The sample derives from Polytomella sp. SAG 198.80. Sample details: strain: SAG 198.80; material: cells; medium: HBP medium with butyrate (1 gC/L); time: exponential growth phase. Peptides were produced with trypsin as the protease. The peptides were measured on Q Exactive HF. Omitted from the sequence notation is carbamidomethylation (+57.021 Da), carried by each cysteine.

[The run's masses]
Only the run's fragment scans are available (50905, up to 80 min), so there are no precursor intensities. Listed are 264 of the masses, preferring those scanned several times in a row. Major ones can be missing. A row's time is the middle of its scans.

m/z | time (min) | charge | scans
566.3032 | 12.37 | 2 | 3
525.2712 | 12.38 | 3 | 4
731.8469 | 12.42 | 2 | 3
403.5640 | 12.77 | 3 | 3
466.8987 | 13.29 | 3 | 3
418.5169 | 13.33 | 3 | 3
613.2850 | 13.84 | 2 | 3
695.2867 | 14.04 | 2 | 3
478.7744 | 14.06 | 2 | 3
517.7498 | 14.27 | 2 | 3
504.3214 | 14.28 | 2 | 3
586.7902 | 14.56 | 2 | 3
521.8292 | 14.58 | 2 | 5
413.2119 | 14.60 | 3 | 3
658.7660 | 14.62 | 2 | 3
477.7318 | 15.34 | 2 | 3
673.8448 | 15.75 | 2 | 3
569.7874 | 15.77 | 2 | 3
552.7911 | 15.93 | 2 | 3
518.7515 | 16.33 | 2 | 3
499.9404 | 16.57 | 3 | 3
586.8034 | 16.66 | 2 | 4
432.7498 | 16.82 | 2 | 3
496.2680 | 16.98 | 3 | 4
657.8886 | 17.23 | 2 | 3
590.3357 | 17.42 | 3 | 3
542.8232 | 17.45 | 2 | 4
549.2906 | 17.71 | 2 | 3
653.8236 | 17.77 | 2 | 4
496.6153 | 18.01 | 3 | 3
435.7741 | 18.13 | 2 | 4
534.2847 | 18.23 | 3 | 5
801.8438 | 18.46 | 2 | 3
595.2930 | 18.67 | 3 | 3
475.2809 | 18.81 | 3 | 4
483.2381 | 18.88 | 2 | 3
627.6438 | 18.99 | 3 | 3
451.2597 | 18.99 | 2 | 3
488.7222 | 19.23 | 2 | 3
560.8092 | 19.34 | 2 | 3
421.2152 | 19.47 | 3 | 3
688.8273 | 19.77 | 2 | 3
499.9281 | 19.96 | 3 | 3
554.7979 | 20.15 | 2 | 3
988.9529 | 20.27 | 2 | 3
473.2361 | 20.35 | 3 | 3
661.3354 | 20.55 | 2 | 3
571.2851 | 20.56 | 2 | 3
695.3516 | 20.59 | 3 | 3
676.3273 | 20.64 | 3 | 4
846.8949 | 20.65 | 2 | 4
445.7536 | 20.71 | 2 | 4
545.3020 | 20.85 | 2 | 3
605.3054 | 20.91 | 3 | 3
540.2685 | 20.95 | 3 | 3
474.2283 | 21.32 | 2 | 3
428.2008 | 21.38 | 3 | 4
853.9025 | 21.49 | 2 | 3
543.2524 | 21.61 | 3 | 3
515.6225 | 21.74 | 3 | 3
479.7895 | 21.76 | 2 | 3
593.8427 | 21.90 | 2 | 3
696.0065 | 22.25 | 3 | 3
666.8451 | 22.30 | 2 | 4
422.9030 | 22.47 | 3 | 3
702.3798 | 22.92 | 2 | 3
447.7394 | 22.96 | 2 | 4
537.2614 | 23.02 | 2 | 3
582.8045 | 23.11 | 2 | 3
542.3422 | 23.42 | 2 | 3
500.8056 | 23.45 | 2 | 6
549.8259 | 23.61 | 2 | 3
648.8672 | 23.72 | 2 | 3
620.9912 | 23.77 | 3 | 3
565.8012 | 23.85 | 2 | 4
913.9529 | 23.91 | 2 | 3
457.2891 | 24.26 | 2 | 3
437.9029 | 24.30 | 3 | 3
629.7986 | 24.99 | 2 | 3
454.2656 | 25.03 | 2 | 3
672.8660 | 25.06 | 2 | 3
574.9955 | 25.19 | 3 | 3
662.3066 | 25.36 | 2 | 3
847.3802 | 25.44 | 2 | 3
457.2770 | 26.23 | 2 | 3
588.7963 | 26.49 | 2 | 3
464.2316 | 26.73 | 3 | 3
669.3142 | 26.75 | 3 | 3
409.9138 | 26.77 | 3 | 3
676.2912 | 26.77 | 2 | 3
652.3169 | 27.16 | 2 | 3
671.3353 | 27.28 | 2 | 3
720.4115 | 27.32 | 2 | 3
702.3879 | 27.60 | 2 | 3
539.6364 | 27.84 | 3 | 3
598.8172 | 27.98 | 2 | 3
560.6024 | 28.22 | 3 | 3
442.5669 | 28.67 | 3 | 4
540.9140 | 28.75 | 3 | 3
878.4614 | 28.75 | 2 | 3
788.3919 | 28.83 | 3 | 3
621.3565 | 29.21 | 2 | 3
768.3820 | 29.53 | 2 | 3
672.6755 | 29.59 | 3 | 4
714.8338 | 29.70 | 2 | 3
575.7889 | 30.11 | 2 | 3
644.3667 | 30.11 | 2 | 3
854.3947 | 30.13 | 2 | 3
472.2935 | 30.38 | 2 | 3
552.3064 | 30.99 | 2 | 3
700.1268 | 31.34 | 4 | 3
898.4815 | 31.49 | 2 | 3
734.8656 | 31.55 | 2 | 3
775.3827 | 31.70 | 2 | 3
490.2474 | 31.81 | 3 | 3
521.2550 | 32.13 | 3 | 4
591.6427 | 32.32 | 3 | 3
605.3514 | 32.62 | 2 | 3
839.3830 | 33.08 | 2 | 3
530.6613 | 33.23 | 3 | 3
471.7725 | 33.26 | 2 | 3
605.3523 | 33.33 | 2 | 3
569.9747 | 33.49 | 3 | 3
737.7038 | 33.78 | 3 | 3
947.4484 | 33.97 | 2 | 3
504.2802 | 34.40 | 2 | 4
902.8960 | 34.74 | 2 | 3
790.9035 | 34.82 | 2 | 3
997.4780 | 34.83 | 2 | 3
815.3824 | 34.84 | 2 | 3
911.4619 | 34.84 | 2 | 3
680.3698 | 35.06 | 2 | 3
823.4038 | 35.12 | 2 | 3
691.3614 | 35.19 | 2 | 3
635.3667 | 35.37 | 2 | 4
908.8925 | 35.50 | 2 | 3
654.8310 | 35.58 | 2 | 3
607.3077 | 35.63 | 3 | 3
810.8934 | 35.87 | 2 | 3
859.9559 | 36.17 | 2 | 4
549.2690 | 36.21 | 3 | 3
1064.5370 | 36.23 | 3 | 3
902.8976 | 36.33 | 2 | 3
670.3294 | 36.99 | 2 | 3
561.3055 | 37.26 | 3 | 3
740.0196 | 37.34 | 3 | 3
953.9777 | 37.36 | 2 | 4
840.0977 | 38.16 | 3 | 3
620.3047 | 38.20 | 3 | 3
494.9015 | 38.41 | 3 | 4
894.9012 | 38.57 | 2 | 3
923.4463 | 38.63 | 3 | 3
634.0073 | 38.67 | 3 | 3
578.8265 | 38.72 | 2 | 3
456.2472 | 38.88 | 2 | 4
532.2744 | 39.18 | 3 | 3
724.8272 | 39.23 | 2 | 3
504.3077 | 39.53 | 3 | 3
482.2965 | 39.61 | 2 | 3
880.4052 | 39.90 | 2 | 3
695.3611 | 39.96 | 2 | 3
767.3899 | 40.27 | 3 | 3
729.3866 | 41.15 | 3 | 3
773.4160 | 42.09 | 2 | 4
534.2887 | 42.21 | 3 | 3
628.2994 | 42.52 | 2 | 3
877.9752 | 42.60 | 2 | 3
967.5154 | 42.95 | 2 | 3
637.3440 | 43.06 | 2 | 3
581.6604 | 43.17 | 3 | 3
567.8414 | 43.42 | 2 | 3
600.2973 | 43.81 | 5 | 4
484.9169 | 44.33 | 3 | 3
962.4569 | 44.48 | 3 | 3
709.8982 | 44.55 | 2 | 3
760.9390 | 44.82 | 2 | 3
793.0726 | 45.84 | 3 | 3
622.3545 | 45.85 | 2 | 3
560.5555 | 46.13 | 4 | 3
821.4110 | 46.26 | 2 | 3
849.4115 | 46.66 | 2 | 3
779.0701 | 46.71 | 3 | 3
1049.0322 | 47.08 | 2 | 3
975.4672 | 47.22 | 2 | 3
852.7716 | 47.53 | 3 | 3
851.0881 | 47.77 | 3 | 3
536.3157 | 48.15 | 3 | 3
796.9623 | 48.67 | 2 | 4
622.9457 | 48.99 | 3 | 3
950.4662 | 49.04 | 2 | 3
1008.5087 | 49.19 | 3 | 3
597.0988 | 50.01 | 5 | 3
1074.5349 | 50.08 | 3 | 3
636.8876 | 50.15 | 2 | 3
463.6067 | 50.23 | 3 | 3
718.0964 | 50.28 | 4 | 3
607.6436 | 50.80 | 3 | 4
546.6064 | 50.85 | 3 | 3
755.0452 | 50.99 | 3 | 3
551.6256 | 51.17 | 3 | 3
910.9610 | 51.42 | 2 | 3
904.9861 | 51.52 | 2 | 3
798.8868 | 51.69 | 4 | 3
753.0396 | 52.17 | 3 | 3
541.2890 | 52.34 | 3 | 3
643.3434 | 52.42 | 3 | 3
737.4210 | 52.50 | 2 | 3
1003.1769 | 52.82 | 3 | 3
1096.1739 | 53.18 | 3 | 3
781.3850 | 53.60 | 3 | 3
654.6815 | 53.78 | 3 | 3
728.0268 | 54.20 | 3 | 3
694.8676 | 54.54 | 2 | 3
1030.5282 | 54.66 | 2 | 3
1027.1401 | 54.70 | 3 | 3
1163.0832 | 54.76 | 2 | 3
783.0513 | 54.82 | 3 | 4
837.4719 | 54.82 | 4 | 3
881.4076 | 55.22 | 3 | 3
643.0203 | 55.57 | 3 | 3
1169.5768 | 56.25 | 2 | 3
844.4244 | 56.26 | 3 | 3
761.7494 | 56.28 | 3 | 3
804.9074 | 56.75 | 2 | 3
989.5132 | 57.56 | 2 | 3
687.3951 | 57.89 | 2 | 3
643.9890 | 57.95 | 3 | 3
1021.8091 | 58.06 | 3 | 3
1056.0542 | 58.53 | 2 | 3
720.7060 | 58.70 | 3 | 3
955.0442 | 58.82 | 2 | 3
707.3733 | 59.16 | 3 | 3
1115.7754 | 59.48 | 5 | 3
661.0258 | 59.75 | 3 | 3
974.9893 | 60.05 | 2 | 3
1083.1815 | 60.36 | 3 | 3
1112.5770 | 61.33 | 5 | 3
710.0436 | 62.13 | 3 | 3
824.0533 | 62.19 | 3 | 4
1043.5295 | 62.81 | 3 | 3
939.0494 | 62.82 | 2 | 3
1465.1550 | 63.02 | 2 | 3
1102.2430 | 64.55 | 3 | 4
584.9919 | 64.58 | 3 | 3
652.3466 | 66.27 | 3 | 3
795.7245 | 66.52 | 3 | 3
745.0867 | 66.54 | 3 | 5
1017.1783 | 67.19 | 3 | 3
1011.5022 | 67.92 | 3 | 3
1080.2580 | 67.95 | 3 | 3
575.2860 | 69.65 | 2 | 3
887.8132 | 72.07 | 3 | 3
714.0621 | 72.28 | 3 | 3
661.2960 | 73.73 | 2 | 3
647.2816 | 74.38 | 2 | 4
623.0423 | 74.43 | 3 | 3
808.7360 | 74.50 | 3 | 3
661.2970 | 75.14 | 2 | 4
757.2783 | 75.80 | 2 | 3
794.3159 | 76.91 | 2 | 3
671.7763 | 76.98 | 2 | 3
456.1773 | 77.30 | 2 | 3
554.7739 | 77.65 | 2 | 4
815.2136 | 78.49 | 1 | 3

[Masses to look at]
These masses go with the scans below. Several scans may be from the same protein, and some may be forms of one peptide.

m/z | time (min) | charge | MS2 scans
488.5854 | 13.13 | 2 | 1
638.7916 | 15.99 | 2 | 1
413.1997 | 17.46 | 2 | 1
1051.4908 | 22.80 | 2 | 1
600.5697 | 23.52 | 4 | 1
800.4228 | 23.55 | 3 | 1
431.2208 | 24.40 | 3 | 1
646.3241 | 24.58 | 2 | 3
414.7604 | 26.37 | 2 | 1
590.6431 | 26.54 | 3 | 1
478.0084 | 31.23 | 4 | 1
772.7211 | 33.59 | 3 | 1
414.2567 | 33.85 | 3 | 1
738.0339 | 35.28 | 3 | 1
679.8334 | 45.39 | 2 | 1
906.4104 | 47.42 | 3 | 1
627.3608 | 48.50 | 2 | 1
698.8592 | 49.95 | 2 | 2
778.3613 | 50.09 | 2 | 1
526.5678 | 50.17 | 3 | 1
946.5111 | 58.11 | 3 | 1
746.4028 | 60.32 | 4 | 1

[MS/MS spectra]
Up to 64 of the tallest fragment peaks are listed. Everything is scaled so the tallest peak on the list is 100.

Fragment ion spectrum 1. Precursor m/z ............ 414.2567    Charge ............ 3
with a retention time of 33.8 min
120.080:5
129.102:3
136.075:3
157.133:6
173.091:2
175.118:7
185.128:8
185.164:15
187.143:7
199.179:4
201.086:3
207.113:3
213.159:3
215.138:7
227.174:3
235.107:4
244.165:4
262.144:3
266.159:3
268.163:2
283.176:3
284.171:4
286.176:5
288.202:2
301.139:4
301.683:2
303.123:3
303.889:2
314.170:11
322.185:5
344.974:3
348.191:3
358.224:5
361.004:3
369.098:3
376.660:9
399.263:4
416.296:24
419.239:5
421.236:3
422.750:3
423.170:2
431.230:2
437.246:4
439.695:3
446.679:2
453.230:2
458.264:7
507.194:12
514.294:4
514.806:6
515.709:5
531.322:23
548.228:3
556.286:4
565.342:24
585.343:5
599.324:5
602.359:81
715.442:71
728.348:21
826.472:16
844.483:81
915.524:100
Peak identities: 175.118 y1 +R; 288.202 y2 +I; 416.296 y3 +K; 531.322 y4 +D; 602.359 y5 +A; 301.683 y5^2; 715.442 y6 +I; 358.224 y6^2; 844.483 y7 +E; 422.750 y7^2; 915.524 y8 +A; 458.264 y8^2; 514.806 y9^2 +L; 213.159 b2 +VI; 514.294 y4-NH3; 826.472 y7-H2O; 185.164 a2; 157.133 internal-LA-CO; 173.091 internal-AE-CO; 185.128 internal-LA; 199.179 internal-IL-CO; 201.086 internal-AE; 227.174 internal-IL; 314.170 internal-LAE
Candidate: VILAEIADKIR
Certainty: confident, 99%
Protein: 2-hydroxyacyl-CoA lyase (PPAR00522_LOCUS4800, A0A7S0UUS4, Polytomella parva)

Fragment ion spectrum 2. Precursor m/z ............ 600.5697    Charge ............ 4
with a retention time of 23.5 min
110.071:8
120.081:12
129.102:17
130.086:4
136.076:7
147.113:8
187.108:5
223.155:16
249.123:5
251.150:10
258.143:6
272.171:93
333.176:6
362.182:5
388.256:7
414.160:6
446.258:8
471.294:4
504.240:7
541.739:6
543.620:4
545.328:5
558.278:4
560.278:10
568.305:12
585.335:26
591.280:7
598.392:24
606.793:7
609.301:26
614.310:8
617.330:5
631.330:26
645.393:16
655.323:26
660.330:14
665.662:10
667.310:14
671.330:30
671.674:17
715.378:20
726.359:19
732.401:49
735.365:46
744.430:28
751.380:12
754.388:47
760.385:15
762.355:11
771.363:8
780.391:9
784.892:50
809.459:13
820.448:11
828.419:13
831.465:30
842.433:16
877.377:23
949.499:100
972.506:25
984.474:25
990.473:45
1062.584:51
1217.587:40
Peak identities: 147.113 y1 +K; 388.256 y3 +IQ; 631.330 y5 +QD; 744.430 y6 +L; 606.793 y10^2; 671.330 y11^2 +E; 735.365 y12^2 +K; 784.892 y13^2 +V; 471.294 b5; 585.335 b6 +N; 732.401 b7 +F; 831.465 b8 +V; 828.419 b15^2; 129.102 y1-H2O; 130.086 y1-NH3; 258.143 y2-NH3; 614.310 y5-NH3; 726.359 y12-H2O^2; 568.305 b6-NH3; 715.378 b7-NH3; 751.380 b14-NH3^2; 110.071 imm. H; 120.081 imm. F
Candidate: KGTAINFVVKEDESHLQDIQK
Certainty: confident, 99%
Protein: RNA helicase (PPAR00522_LOCUS20516, A0A7S0VIB7, Polytomella parva)

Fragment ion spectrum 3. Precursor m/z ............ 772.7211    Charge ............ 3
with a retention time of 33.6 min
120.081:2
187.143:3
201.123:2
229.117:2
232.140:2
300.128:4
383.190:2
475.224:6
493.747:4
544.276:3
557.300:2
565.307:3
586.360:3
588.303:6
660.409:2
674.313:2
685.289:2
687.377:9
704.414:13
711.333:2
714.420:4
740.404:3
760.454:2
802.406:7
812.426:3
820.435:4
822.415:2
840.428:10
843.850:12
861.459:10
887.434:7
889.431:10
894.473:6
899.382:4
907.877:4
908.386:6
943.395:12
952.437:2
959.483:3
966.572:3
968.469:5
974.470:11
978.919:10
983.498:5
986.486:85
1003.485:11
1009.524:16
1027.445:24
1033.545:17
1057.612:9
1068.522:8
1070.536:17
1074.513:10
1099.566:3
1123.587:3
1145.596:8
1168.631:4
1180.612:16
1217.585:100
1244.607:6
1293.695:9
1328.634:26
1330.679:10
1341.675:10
Peak identities: 232.140 y2 +GR; 475.224 y5 +GAD; 588.303 y6 +L; 687.377 y7 +V; 802.406 y8 +D; 889.431 y9 +S; 986.486 y10 +P; 493.747 y10^2; 1099.566 y11 +I; 544.276 b6; 840.428 b10; 1003.485 b11 +Y; 1217.585 b13 +VD; 1330.679 b14 +I; 968.469 y10-H2O; 822.415 b10-H2O; 201.123 internal-DI-CO; 229.117 internal-DI
Candidate: AATSGRPGAAYVDIPSDVLGADGR
Certainty: fairly confident, 90%
Protein: 2-hydroxyacyl-CoA lyase (PPAR00522_LOCUS4800, A0A7S0UUS4, Polytomella parva)

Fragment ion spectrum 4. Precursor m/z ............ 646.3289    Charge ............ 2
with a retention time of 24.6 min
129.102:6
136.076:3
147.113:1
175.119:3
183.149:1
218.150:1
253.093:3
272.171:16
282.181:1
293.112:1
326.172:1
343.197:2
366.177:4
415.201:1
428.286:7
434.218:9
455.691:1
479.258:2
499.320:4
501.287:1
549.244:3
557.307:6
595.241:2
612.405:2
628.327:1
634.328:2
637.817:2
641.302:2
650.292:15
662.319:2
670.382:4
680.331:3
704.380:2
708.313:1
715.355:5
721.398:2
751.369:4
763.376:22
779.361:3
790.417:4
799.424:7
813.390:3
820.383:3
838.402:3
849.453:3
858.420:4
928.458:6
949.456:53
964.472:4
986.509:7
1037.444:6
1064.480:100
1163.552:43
Peak identities: 175.119 y1 +R; 434.218 y3 +QM; 549.244 y4 +D; 650.292 y5 +T; 763.376 y6 +L; 949.456 y7 +W; 1064.480 y8 +D; 1163.552 y9 +V; 343.197 b3 +KVD; 326.172 b3-NH3; 637.817 precursor-NH3^2
Candidate: KVDWLTDQMR
Certainty: confident, 99%
Protein: RNA helicase (PPAR00522_LOCUS20516, A0A7S0VIB7, Polytomella parva)

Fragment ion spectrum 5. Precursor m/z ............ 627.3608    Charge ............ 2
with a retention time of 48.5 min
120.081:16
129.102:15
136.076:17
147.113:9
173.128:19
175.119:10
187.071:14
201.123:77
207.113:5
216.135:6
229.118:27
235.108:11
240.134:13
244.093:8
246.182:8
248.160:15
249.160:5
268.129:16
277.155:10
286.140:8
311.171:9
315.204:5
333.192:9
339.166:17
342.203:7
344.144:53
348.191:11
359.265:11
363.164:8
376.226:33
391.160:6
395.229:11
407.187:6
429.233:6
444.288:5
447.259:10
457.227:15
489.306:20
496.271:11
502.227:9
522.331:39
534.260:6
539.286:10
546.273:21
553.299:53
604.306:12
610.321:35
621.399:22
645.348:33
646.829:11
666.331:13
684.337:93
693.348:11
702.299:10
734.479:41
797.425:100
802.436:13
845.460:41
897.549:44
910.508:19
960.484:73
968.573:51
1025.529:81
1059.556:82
Peak identities: 147.113 y1 +K; 246.182 y2 +V; 359.265 y3 +L; 522.331 y4 +Y; 621.399 y5 +V; 734.479 y6 +L; 897.549 y7 +Y; 968.573 y8 +A; 187.071 b2 +EG; 286.140 b3 +V; 129.102 y1-H2O; 268.129 b3-H2O; 339.166 b4-H2O; 502.227 b5-H2O; 348.191 internal-AYL; 376.226 internal-YLV; 447.259 internal-VAYL; 489.306 internal-LVYL; 539.286 internal-YLVY; 136.076 imm. Y
Candidate: EGVAYLVYLVK
Certainty: confident, 99%
Protein: Uncharacterized protein (PPAR00522_LOCUS12654, A0A7S0YFB7, Polytomella parva)

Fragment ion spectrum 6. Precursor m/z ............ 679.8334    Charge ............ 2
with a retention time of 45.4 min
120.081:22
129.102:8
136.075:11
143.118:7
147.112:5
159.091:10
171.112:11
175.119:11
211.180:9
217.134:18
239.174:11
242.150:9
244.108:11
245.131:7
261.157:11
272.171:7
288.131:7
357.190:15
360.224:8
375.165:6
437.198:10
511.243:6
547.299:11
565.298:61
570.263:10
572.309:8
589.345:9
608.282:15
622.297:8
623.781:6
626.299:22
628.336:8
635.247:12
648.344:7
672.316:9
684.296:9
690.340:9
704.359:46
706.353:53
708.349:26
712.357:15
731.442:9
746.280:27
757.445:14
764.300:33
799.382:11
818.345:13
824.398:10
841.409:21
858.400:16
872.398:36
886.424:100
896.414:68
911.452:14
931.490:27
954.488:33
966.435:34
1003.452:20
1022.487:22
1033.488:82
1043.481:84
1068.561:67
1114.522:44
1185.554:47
Peak identities: 147.112 y1 +K; 565.298 y5; 712.357 y6 +F; 799.382 y7 +S; 886.424 y8 +S; 1033.488 y9 +F; 129.102 y1-H2O; 120.081 imm. F
Candidate: LDPFSSFPSSFK
Certainty: fairly confident, 90%
Protein: Uncharacterized protein (PPAR00522_LOCUS12654, A0A7S0YFB7, Polytomella parva)

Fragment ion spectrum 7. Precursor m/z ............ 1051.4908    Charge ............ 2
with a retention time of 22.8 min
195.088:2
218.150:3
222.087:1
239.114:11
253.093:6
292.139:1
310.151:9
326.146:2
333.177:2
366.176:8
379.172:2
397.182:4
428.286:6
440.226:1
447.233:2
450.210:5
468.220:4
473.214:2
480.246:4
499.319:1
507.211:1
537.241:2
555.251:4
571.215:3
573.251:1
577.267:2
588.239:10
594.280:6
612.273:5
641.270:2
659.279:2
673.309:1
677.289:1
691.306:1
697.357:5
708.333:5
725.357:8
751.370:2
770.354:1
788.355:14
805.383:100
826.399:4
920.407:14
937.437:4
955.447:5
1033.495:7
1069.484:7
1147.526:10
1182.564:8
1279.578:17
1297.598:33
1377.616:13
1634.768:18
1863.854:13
Peak identities: 218.150 y2 +AK; 333.177 y3 +D; 480.246 y4 +F; 594.280 y5 +N; 708.333 y6 +N; 805.383 y7 +P; 920.407 y8 +D; 1033.495 y9 +L; 1147.526 y10 +N; 1377.616 y12 +TE; 1634.768 y15 +SGL; 1863.854 y18 +ASA; 239.114 b2 +TH; 310.151 b3 +A; 397.182 b4 +S; 468.220 b5 +A; 555.251 b6 +S; 612.273 b7 +G; 725.357 b8 +L; 826.399 b9 +T; 955.447 b10 +E; 1069.484 b11 +N; 1182.564 b12 +L; 1297.598 b13 +D; 577.267 y5-NH3; 691.306 y6-NH3; 788.355 y7-NH3; 292.139 b3-H2O; 379.172 b4-H2O; 450.210 b5-H2O; 537.241 b6-H2O; 937.437 b10-H2O; 1279.578 b13-H2O; 440.226 a5; 697.357 a8; 326.146 internal-PNN; 473.214 internal-PNNF; 588.239 internal-PNNFD; 659.279 internal-PNNFDA
Candidate: THASASGLTENLDPNNFDAK
Certainty: confident, 99%
Protein: RNA helicase (PPAR00522_LOCUS20516, A0A7S0VIB7, Polytomella parva)

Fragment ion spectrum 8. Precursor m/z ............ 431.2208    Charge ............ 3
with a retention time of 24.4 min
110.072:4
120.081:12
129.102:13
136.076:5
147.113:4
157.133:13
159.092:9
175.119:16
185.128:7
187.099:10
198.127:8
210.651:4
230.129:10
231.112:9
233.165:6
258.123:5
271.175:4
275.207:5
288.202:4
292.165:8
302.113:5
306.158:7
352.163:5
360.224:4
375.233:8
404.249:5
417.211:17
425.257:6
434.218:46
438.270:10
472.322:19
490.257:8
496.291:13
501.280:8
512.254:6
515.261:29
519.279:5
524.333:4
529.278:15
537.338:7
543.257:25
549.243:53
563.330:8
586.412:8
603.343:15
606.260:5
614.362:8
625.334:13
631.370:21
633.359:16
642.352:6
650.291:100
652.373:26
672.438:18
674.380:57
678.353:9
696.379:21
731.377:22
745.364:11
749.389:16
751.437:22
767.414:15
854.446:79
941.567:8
The same neutral mass as scan 4, at another charge and at about the same time. Shared peaks include that scan's y1, y3, y4 and y5.
Peak identities: 175.119 y1 +R; 306.158 y2 +M; 434.218 y3 +Q; 549.243 y4 +D; 650.291 y5 +T; 529.278 b4; 745.364 y6-H2O; 512.254 b4-NH3; 625.334 b5-NH3; 501.280 a4; 159.092 imm. W
Candidate: KVDWLTDQMR
Certainty: confident, 99%
Protein: RNA helicase (PPAR00522_LOCUS20516, A0A7S0VIB7, Polytomella parva)

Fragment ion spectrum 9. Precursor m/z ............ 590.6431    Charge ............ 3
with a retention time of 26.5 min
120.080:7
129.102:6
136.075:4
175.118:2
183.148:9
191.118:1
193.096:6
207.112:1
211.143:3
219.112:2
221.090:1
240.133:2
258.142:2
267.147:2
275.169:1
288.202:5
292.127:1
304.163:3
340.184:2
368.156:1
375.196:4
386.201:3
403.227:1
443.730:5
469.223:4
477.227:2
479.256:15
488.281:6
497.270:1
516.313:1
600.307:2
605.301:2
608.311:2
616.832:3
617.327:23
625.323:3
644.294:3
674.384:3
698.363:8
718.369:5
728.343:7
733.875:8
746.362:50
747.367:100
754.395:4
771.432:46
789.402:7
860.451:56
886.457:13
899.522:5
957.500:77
Peak identities: 275.169 y2 +QK; 403.227 y3 +Q; 516.313 y4 +I; 674.384 y6 +SA; 771.432 y7 +P; 899.522 y8 +K; 616.832 y11^2 +GFE; 698.363 y12^2 +Y; 733.875 y13^2 +A; 304.163 b3 +GVF; 375.196 b4 +A; 258.142 y2-NH3; 386.201 y3-NH3; 754.395 y7-NH3; 608.311 y11-NH3^2; 129.102 a2; 292.127 internal-AYG; 368.156 internal-YGF; 497.270 internal-PSAIQ; 625.323 internal-PSAIQQ; 120.080 imm. F; 136.075 imm. Y
Candidate: GVFAYGFEKPSAIQQK
Certainty: confident, 99%
Protein: RNA helicase (PPAR00522_LOCUS20516, A0A7S0VIB7, Polytomella parva)

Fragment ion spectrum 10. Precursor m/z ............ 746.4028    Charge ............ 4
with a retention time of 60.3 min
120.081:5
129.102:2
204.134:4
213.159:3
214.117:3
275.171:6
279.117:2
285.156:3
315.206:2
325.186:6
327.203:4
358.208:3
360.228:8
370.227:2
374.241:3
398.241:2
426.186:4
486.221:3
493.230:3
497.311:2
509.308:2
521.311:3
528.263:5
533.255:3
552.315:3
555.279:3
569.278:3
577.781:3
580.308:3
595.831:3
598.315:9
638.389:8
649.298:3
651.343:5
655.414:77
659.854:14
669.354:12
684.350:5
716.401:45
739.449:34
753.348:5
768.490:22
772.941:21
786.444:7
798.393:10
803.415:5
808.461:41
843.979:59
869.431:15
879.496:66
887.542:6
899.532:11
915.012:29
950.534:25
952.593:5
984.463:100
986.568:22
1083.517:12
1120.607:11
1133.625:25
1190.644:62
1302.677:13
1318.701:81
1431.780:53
Peak identities: 204.134 y2 +GK; 275.171 y3 +A; 374.241 y4 +V; 521.311 y5 +F; 887.542 y8 +RPL; 552.315 y10^2 +SE; 1190.644 y11 +S; 595.831 y11^2; 1318.701 y12 +Q; 659.854 y12^2; 1431.780 y13 +L; 716.401 y13^2; 772.941 y14^2 +L; 808.461 y15^2 +A; 843.979 y16^2 +A; 879.496 y17^2 +A; 915.012 y18^2 +A; 950.534 y19^2 +A; 598.315 b6; 669.354 b7 +A; 798.393 b8 +E; 869.431 b9 +A; 984.463 b10 +D; 1083.517 b11 +V; 577.781 b12^2 +A; 684.350 b15^2 +AAA; 129.102 y1-H2O; 580.308 b6-H2O; 651.343 b7-H2O; 533.255 b11-H2O^2; 569.278 b12-NH3^2; 214.117 internal-AAA; 285.156 internal-AAAA; 327.203 internal-AAAL; 360.228 internal-LFV; 120.081 imm. F
Candidate: DKGPSIAEADVAAAAALLQSSERPLFVAGK
Certainty: confident, 99%
Protein: 2-hydroxyacyl-CoA lyase (PPAR00522_LOCUS4800, A0A7S0UUS4, Polytomella parva)

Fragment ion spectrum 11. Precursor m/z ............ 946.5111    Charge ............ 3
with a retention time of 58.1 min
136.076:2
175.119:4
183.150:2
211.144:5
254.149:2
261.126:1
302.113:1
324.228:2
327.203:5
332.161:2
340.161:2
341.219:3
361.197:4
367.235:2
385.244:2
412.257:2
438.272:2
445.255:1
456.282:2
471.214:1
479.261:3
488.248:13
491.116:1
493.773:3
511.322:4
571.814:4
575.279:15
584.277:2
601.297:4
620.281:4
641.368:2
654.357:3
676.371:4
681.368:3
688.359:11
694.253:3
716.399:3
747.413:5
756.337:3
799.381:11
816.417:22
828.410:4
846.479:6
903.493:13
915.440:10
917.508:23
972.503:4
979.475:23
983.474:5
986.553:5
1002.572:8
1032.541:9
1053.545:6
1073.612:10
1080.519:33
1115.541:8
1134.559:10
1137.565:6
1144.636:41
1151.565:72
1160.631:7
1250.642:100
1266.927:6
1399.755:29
Peak identities: 175.119 y1 +R; 488.248 y4 +PTD; 575.279 y5 +S; 688.359 y6 +L; 816.417 y7 +Q; 979.475 y8 +Y; 1080.519 y9 +T; 1151.565 y10 +A; 1250.642 y11 +V; 254.149 b3 +GVP; 367.235 b4 +L; 676.371 b7 +THA; 903.493 b9 +NL; 1002.572 b10 +V; 1073.612 b11 +A; 1160.631 b12 +S; 471.214 y4-NH3; 799.381 y7-NH3; 1134.559 y10-NH3; 571.814 b12-H2O^2; 183.150 internal-PL-CO; 211.144 internal-PL; 327.203 internal-NLV; 385.244 internal-IVAT; 136.076 imm. Y
Candidate: GVPLTHANLVASLSNIVATYQLSPTDR
Certainty: confident, 99%
Protein: 2-hydroxyacyl-CoA lyase (PPAR00522_LOCUS4800, A0A7S0UUS4, Polytomella parva)

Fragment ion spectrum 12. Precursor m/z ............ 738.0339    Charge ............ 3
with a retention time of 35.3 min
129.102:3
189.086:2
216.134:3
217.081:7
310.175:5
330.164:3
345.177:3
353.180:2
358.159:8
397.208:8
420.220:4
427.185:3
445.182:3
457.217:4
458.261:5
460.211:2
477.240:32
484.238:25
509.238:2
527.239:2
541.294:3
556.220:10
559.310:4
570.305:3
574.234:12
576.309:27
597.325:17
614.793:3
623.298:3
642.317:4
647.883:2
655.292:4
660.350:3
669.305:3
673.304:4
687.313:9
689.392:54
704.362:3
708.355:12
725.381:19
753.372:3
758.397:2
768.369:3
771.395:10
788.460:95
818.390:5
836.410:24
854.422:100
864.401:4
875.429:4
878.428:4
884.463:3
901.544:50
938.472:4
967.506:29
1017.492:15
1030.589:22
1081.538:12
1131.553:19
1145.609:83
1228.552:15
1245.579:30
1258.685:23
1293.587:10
Peak identities: 310.175 y2 +YK; 397.208 y3 +S; 484.238 y4 +S; 597.325 y5 +I; 725.381 y6 +Q; 854.422 y7 +E; 967.506 y8 +I; 1081.538 y9 +N; 216.134 b2 +SK; 345.177 b3 +E; 458.261 b4 +L; 559.310 b5 +T; 660.350 b6 +T; 1017.492 b9 +EID; 1131.553 b10 +N; 1245.579 b11 +N; 623.298 b11^2; 129.102 y1-H2O; 708.355 y6-NH3; 836.410 y7-H2O; 1293.587 y11-NH3; 768.369 y13-NH3^2; 818.390 y14-H2O^2; 541.294 b5-H2O; 771.395 b7-H2O; 884.463 b8-H2O; 1228.552 b11-NH3; 614.793 b11-NH3^2; 358.159 internal-EID
Candidate: SKELTTEIDNNIEQISSYK
Certainty: confident, 99%
Protein: Keratin, type I cytoskeletal 10 (KRT10, P13645, Homo sapiens) (or a close relative), a common contaminant

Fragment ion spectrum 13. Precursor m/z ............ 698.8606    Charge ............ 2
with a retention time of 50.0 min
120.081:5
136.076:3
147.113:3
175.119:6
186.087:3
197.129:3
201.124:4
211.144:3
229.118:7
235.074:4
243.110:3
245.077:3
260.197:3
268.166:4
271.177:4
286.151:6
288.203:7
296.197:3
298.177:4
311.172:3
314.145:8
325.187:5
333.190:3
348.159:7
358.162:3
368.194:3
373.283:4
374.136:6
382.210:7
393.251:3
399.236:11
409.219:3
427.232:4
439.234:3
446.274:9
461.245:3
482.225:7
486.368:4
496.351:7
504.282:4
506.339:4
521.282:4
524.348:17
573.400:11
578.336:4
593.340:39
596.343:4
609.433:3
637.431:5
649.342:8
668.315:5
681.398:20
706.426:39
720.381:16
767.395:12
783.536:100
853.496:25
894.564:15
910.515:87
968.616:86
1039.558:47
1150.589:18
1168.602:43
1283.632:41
Peak identities: 175.119 y1 +R; 333.190 y3 +TG; 446.274 y4 +L; 593.340 y5 +F; 706.426 y6 +L; 853.496 y7 +F; 910.515 y8 +G; 1039.558 y9 +E; 1168.602 y10 +E; 1283.632 y11 +D; 229.118 b2 +LD; 358.162 b3 +E; 1150.589 y10-H2O; 201.124 a2; 245.077 internal-DE; 120.081 imm. F
Candidate: LDEEGFLFLTGR
Certainty: confident, 99%
Protein: 2-hydroxyacyl-CoA lyase (PPAR00522_LOCUS4800, A0A7S0UUS4, Polytomella parva)

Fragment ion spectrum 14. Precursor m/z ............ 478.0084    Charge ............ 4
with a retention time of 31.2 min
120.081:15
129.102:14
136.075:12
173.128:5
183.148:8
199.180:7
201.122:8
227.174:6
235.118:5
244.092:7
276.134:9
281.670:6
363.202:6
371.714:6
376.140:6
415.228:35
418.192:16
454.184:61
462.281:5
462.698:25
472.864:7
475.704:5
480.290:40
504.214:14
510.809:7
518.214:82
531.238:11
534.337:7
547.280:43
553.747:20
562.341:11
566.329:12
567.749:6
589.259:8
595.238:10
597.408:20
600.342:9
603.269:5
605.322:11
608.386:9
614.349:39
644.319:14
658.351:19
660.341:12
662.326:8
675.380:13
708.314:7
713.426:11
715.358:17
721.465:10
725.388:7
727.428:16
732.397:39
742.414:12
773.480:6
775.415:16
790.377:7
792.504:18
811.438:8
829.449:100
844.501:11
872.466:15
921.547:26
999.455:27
Peak identities: 480.290 y4; 608.386 y5 +K; 721.465 y6 +L; 792.504 y7 +A; 921.547 y8 +E; 510.809 y9^2 +V; 276.134 b3 +GAF; 715.358 b13^2; 129.102 y1-H2O; 462.281 y4-H2O; 566.329 y10-NH3^2; 120.081 imm. F
Candidate: GAFQELDQVEALKPHVK
Certainty: fairly confident, 90%
Protein: 2-hydroxyacyl-CoA lyase (PPAR00522_LOCUS4800, A0A7S0UUS4, Polytomella parva)

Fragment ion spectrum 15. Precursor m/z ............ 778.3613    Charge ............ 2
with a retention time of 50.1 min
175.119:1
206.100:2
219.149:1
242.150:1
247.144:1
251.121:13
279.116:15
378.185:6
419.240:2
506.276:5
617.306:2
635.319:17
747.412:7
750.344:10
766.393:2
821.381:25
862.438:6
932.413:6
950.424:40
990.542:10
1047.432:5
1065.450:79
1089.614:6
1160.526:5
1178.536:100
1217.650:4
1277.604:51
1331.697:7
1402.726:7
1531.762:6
Peak identities: 175.119 y1 +R; 506.276 y4 +MLS; 635.319 y5 +E; 750.344 y6 +D; 821.381 y7 +A; 950.424 y8 +E; 1065.450 y9 +D; 1178.536 y10 +L; 1277.604 y11 +V; 279.116 b2 +MF; 378.185 b3 +V; 617.306 y5-H2O; 932.413 y8-H2O; 1047.432 y9-H2O; 1160.526 y10-H2O; 251.121 a2; 219.149 internal-FV-CO; 247.144 internal-FV
Candidate: MFVLDEADEMLSR
Certainty: confident, 99%
Protein: RNA helicase (PPAR00522_LOCUS20516, A0A7S0VIB7, Polytomella parva)

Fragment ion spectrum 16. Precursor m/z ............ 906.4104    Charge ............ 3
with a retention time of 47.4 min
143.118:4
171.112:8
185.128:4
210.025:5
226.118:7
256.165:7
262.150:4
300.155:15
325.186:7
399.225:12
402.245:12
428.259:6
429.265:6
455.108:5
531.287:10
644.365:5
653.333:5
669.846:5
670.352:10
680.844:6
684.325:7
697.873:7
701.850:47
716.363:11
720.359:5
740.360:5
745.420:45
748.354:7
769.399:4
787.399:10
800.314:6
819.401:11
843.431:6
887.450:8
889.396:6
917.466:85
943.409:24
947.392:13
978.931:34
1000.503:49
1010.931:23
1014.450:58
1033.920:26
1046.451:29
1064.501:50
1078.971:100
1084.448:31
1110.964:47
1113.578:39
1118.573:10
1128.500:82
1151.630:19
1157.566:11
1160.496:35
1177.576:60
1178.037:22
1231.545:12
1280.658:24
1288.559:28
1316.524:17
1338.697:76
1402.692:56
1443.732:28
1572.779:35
Peak identities: 262.150 y2 +SR; 800.314 y6; 947.392 y7 +F; 1084.448 y8 +H; 1033.920 y16^2; 185.128 b2 +AI; 256.165 b3 +A
Candidate: AIAAPLNPSYTEEEFHFYMEDSR
Certainty: fairly confident, 90%
Protein: 2-hydroxyacyl-CoA lyase (PPAR00522_LOCUS4800, A0A7S0UUS4, Polytomella parva)

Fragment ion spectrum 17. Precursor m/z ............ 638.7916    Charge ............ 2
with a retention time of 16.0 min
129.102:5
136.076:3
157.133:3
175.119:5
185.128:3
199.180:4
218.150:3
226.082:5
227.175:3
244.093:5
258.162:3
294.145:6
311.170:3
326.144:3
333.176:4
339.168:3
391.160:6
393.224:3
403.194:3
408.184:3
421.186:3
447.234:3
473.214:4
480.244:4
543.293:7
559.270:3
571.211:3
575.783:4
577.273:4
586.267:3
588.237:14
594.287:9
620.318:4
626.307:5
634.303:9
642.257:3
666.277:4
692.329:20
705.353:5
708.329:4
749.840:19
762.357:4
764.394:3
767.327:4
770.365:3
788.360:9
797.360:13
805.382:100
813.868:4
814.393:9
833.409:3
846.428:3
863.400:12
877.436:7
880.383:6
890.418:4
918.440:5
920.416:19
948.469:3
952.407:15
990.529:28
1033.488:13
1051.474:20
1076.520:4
Relative to scan 7, this peptide measures about 825.40 Da lighter. Shared peaks include that scan's y2, y3, y4, y5, y6, y7, y8 and y9. Moved by the same mass: that scan's b11 to 244.093 (b2 here).
Peak identities: 218.150 y2 +AK; 333.176 y3 +D; 480.244 y4 +F; 594.287 y5 +N; 708.329 y6 +N; 805.382 y7 +P; 403.194 y7^2; 920.416 y8 +D; 1033.488 y9 +L; 244.093 b2 +EN; 129.102 y1-H2O; 788.360 y7-NH3; 226.082 b2-H2O; 339.168 b3-H2O; 666.277 b6-NH3; 326.144 internal-PNN; 473.214 internal-PNNF; 588.237 internal-PNNFD
Candidate: ENLDPNNFDAK
Certainty: confident, 99%
Protein: RNA helicase (PPAR00522_LOCUS20516, A0A7S0VIB7, Polytomella parva)

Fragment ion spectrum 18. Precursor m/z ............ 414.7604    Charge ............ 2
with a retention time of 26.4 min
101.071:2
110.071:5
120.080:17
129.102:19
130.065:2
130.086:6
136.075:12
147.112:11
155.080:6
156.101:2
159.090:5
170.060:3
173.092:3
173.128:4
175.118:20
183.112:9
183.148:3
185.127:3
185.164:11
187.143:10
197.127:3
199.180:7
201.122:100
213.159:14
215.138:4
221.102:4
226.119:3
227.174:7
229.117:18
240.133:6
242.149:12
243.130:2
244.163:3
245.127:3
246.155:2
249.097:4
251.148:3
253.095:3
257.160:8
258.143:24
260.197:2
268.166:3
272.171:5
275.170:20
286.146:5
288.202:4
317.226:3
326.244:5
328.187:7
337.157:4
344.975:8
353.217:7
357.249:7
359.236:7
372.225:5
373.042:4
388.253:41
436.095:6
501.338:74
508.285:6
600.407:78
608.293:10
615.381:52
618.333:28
Peak identities: 147.112 y1 +K; 275.170 y2 +Q; 388.253 y3 +L; 501.338 y4 +L; 600.407 y5 +V; 357.249 y6^2 +L; 229.117 b2 +DL; 328.187 b3 +V; 129.102 y1-H2O; 130.086 y1-NH3; 257.160 y2-H2O; 258.143 y2-NH3; 201.122 a2; 185.164 internal-LV-CO; 199.180 internal-LL-CO; 213.159 internal-LV; 227.174 internal-LL; 242.149 internal-LQ; 326.244 internal-LVL; 101.071 imm. Q
Candidate: DLVLLQK
Certainty: confident, 99%
Protein: Uncharacterized protein (PPAR00522_LOCUS1429, A0A7S0UPW5, Polytomella parva)

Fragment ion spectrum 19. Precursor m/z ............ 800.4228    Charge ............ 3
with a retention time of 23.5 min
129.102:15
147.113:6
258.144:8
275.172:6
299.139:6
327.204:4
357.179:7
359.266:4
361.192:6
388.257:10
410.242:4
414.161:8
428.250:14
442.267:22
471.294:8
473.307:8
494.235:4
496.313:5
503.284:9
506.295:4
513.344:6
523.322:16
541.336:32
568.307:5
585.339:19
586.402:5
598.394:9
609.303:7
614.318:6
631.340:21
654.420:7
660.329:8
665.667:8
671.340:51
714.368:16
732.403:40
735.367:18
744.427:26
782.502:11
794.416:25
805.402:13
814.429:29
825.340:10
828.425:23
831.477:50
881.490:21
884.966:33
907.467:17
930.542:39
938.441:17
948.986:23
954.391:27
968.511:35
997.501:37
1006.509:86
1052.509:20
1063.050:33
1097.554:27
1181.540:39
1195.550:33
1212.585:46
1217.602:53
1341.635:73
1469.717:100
The same neutral mass as scan 2, at another charge and at about the same time. Shared peaks include scan 2's b7, b8, b15^2, y1, y3, y5, y6 and y12^2.
Peak identities: 147.113 y1 +K; 275.172 y2 +Q; 388.257 y3 +I; 503.284 y4 +D; 631.340 y5 +Q; 744.427 y6 +L; 881.490 y7 +H; 968.511 y8 +S; 1097.554 y9 +E; 1212.585 y10 +D; 1341.635 y11 +E; 1469.717 y12 +K; 735.367 y12^2; 471.294 b5; 585.339 b6 +N; 732.403 b7 +F; 831.477 b8 +V; 930.542 b9 +V; 828.425 b15^2; 884.966 b16^2 +L; 948.986 b17^2 +Q; 1006.509 b18^2 +D; 1063.050 b19^2 +I; 129.102 y1-H2O; 258.144 y2-NH3; 614.318 y5-NH3; 1195.550 y10-NH3; 568.307 b6-NH3; 997.501 b18-H2O^2; 794.416 precursor-H2O^3; 357.179 internal-LQD; 494.235 internal-HLQD
Candidate: KGTAINFVVKEDESHLQDIQK
Certainty: confident, 99%
Protein: RNA helicase (PPAR00522_LOCUS20516, A0A7S0VIB7, Polytomella parva)

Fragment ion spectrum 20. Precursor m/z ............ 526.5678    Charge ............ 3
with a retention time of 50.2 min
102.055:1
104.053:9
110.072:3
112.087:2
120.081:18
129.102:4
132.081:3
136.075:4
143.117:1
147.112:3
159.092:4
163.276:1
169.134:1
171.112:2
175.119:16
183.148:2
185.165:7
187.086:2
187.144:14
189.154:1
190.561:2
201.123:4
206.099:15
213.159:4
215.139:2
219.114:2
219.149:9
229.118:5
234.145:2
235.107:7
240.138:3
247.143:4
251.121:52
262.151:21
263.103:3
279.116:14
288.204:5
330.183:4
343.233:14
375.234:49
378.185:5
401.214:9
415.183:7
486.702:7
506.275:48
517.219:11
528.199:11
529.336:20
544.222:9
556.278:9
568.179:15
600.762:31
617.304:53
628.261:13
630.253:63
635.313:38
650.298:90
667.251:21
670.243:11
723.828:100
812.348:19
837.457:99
Compared with scan 15, this peptide measures about 21.97 Da heavier. The peaks in common include scan 15's b2, b3, y1, y4 and y5.
Peak identities: 175.119 y1 +R; 262.151 y2 +S; 375.234 y3 +L; 506.275 y4 +M; 635.313 y5 +E; 486.702 y8^2 +E(+21.98)AD; 544.222 y9^2 +D; 600.762 y10^2 +L; 650.298 y11^2 +V; 723.828 y12^2 +F; 279.116 b2 +MF; 378.185 b3 +V; 617.304 y5-H2O; 251.121 a2; 185.165 internal-VL-CO; 201.123 internal-LS; 213.159 internal-VL; 219.149 internal-FV-CO; 229.118 internal-LD; 247.143 internal-FV; 102.055 imm. E; 104.053 imm. M; 112.087 imm. R-NH3; 120.081 imm. F
Candidate: MFVLDEADEMLSR with a sodium ion in place of a proton (+21.982 Da); the site is not settled
Certainty: fairly confident, 90%
Protein: RNA helicase (PPAR00522_LOCUS20516, A0A7S0VIB7, Polytomella parva)

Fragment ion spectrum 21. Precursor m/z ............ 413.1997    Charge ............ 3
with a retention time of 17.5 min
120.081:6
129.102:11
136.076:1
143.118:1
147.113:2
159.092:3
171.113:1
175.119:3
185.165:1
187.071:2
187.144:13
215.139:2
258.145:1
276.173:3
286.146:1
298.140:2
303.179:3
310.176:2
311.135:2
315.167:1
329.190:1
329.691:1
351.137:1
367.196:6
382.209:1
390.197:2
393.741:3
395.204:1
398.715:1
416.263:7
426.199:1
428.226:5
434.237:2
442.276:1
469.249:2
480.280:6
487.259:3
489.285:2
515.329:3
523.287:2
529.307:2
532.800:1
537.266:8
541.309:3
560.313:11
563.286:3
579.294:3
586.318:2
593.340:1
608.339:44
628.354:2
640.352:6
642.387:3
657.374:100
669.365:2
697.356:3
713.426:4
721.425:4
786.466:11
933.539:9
Peak identities: 147.113 y1 +K; 390.197 y3 +NE; 537.266 y4 +F; 315.167 b3 +KDA; 129.102 y1-H2O; 258.145 y2-H2O; 298.140 b3-NH3; 426.199 b4-H2O; 120.081 imm. F; 159.092 imm. W
Candidate: KDAEAWFNEK
Certainty: leaning, 65%
Protein: Keratin, type I cytoskeletal 10 (KRT10, P13645, Homo sapiens) (or a close relative), a common contaminant, if the peptide is right

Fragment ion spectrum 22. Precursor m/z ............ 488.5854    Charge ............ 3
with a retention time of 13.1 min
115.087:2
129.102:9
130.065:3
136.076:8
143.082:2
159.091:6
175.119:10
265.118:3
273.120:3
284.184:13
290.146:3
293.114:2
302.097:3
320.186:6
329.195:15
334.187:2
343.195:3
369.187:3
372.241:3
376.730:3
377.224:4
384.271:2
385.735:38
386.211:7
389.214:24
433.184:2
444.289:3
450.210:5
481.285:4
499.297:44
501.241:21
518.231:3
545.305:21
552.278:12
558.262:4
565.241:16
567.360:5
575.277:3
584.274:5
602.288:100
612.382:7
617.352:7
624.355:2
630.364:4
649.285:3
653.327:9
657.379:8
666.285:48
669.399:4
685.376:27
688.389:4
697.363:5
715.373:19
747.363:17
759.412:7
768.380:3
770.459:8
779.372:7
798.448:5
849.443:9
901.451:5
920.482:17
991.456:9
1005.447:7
Peak identities: 175.119 y1 +R; 450.210 y3 +QM(+15.99); 565.241 y4 +D; 666.285 y5 +T; 779.372 y6 +L; 384.271 b3 +RKV; 499.297 b4 +D; 685.376 b5 +W; 343.195 b5^2; 386.211 y3-CH4SO; 433.184 y3-NH3; 501.241 y4-CH4SO; 602.288 y5-CH4SO; 715.373 y6-CH4SO; 901.451 y7-CH4SO; 481.285 b4-H2O; 334.187 b5-H2O^2; 657.379 a5; 159.091 imm. W
Candidate: RKVDWLTDQM(+15.99)R
Certainty: confident, 99%
Protein: RNA helicase (PPAR00522_LOCUS20516, A0A7S0VIB7, Polytomella parva)

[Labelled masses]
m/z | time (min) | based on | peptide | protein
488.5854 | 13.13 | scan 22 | RKVDWLTDQM(+15.99)R | RNA helicase (A0A7S0VIB7)
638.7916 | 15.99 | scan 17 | ENLDPNNFDAK | RNA helicase (A0A7S0VIB7)
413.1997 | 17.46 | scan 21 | KDAEAWFNEK (uncertain) | KRT10 of Homo sapiens (or a close relative), a contaminant, if the peptide is right
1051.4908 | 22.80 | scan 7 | THASASGLTENLDPNNFDAK | RNA helicase (A0A7S0VIB7)
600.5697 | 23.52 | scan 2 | KGTAINFVVKEDESHLQDIQK | RNA helicase (A0A7S0VIB7)
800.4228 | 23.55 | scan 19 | KGTAINFVVKEDESHLQDIQK | RNA helicase (A0A7S0VIB7)
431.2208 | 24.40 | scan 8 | KVDWLTDQMR | RNA helicase (A0A7S0VIB7)
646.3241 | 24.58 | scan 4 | KVDWLTDQMR | RNA helicase (A0A7S0VIB7)
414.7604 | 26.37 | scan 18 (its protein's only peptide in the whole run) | DLVLLQK | Uncharacterized protein (A0A7S0UPW5) (rests on one peptide)
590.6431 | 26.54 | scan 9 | GVFAYGFEKPSAIQQK | RNA helicase (A0A7S0VIB7)
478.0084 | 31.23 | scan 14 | GAFQELDQVEALKPHVK | 2-hydroxyacyl-CoA lyase (A0A7S0UUS4)
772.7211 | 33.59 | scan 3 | AATSGRPGAAYVDIPSDVLGADGR | 2-hydroxyacyl-CoA lyase (A0A7S0UUS4)
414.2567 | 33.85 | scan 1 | VILAEIADKIR | 2-hydroxyacyl-CoA lyase (A0A7S0UUS4)
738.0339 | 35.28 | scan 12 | SKELTTEIDNNIEQISSYK | KRT10 of Homo sapiens (or a close relative), a contaminant
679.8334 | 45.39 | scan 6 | LDPFSSFPSSFK | Uncharacterized protein (A0A7S0YFB7)
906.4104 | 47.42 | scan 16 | AIAAPLNPSYTEEEFHFYMEDSR | 2-hydroxyacyl-CoA lyase (A0A7S0UUS4)
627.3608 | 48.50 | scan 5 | EGVAYLVYLVK | Uncharacterized protein (A0A7S0YFB7)
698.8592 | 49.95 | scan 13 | LDEEGFLFLTGR | 2-hydroxyacyl-CoA lyase (A0A7S0UUS4)
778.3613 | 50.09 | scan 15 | MFVLDEADEMLSR | RNA helicase (A0A7S0VIB7)
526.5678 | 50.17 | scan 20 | MFVLDEADEMLSR and a sodium ion in place of a proton (+21.982 Da), position not fixed by the fragments | RNA helicase (A0A7S0VIB7)
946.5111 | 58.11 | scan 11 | GVPLTHANLVASLSNIVATYQLSPTDR | 2-hydroxyacyl-CoA lyase (A0A7S0UUS4)
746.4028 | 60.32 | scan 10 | DKGPSIAEADVAAAAALLQSSERPLFVAGK | 2-hydroxyacyl-CoA lyase (A0A7S0UUS4)

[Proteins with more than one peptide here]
- Scans 1, 3, 10, 11, 13, 14 and 16: 7 peptides of 2-hydroxyacyl-CoA lyase (PPAR00522_LOCUS4800, A0A7S0UUS4, Polytomella parva). These scans cover residues 78-100, 180-206, 403-414, 678-694, 715-738, 756-785 and 889-899 of its 1162 residues.
- Scans 2, 4, 7, 8, 9, 15, 17, 19, 20 and 22: 7 peptides of RNA helicase (PPAR00522_LOCUS20516, A0A7S0VIB7, Polytomella parva). These scans cover residues 10-29, 63-78, 194-206, 299-309 and 385-405 of its 422 residues.
- Scans 5 and 6: 2 peptides of Uncharacterized protein (PPAR00522_LOCUS12654, A0A7S0YFB7, Polytomella parva). These scans cover residues 1-11 and 154-165 of its 456 residues.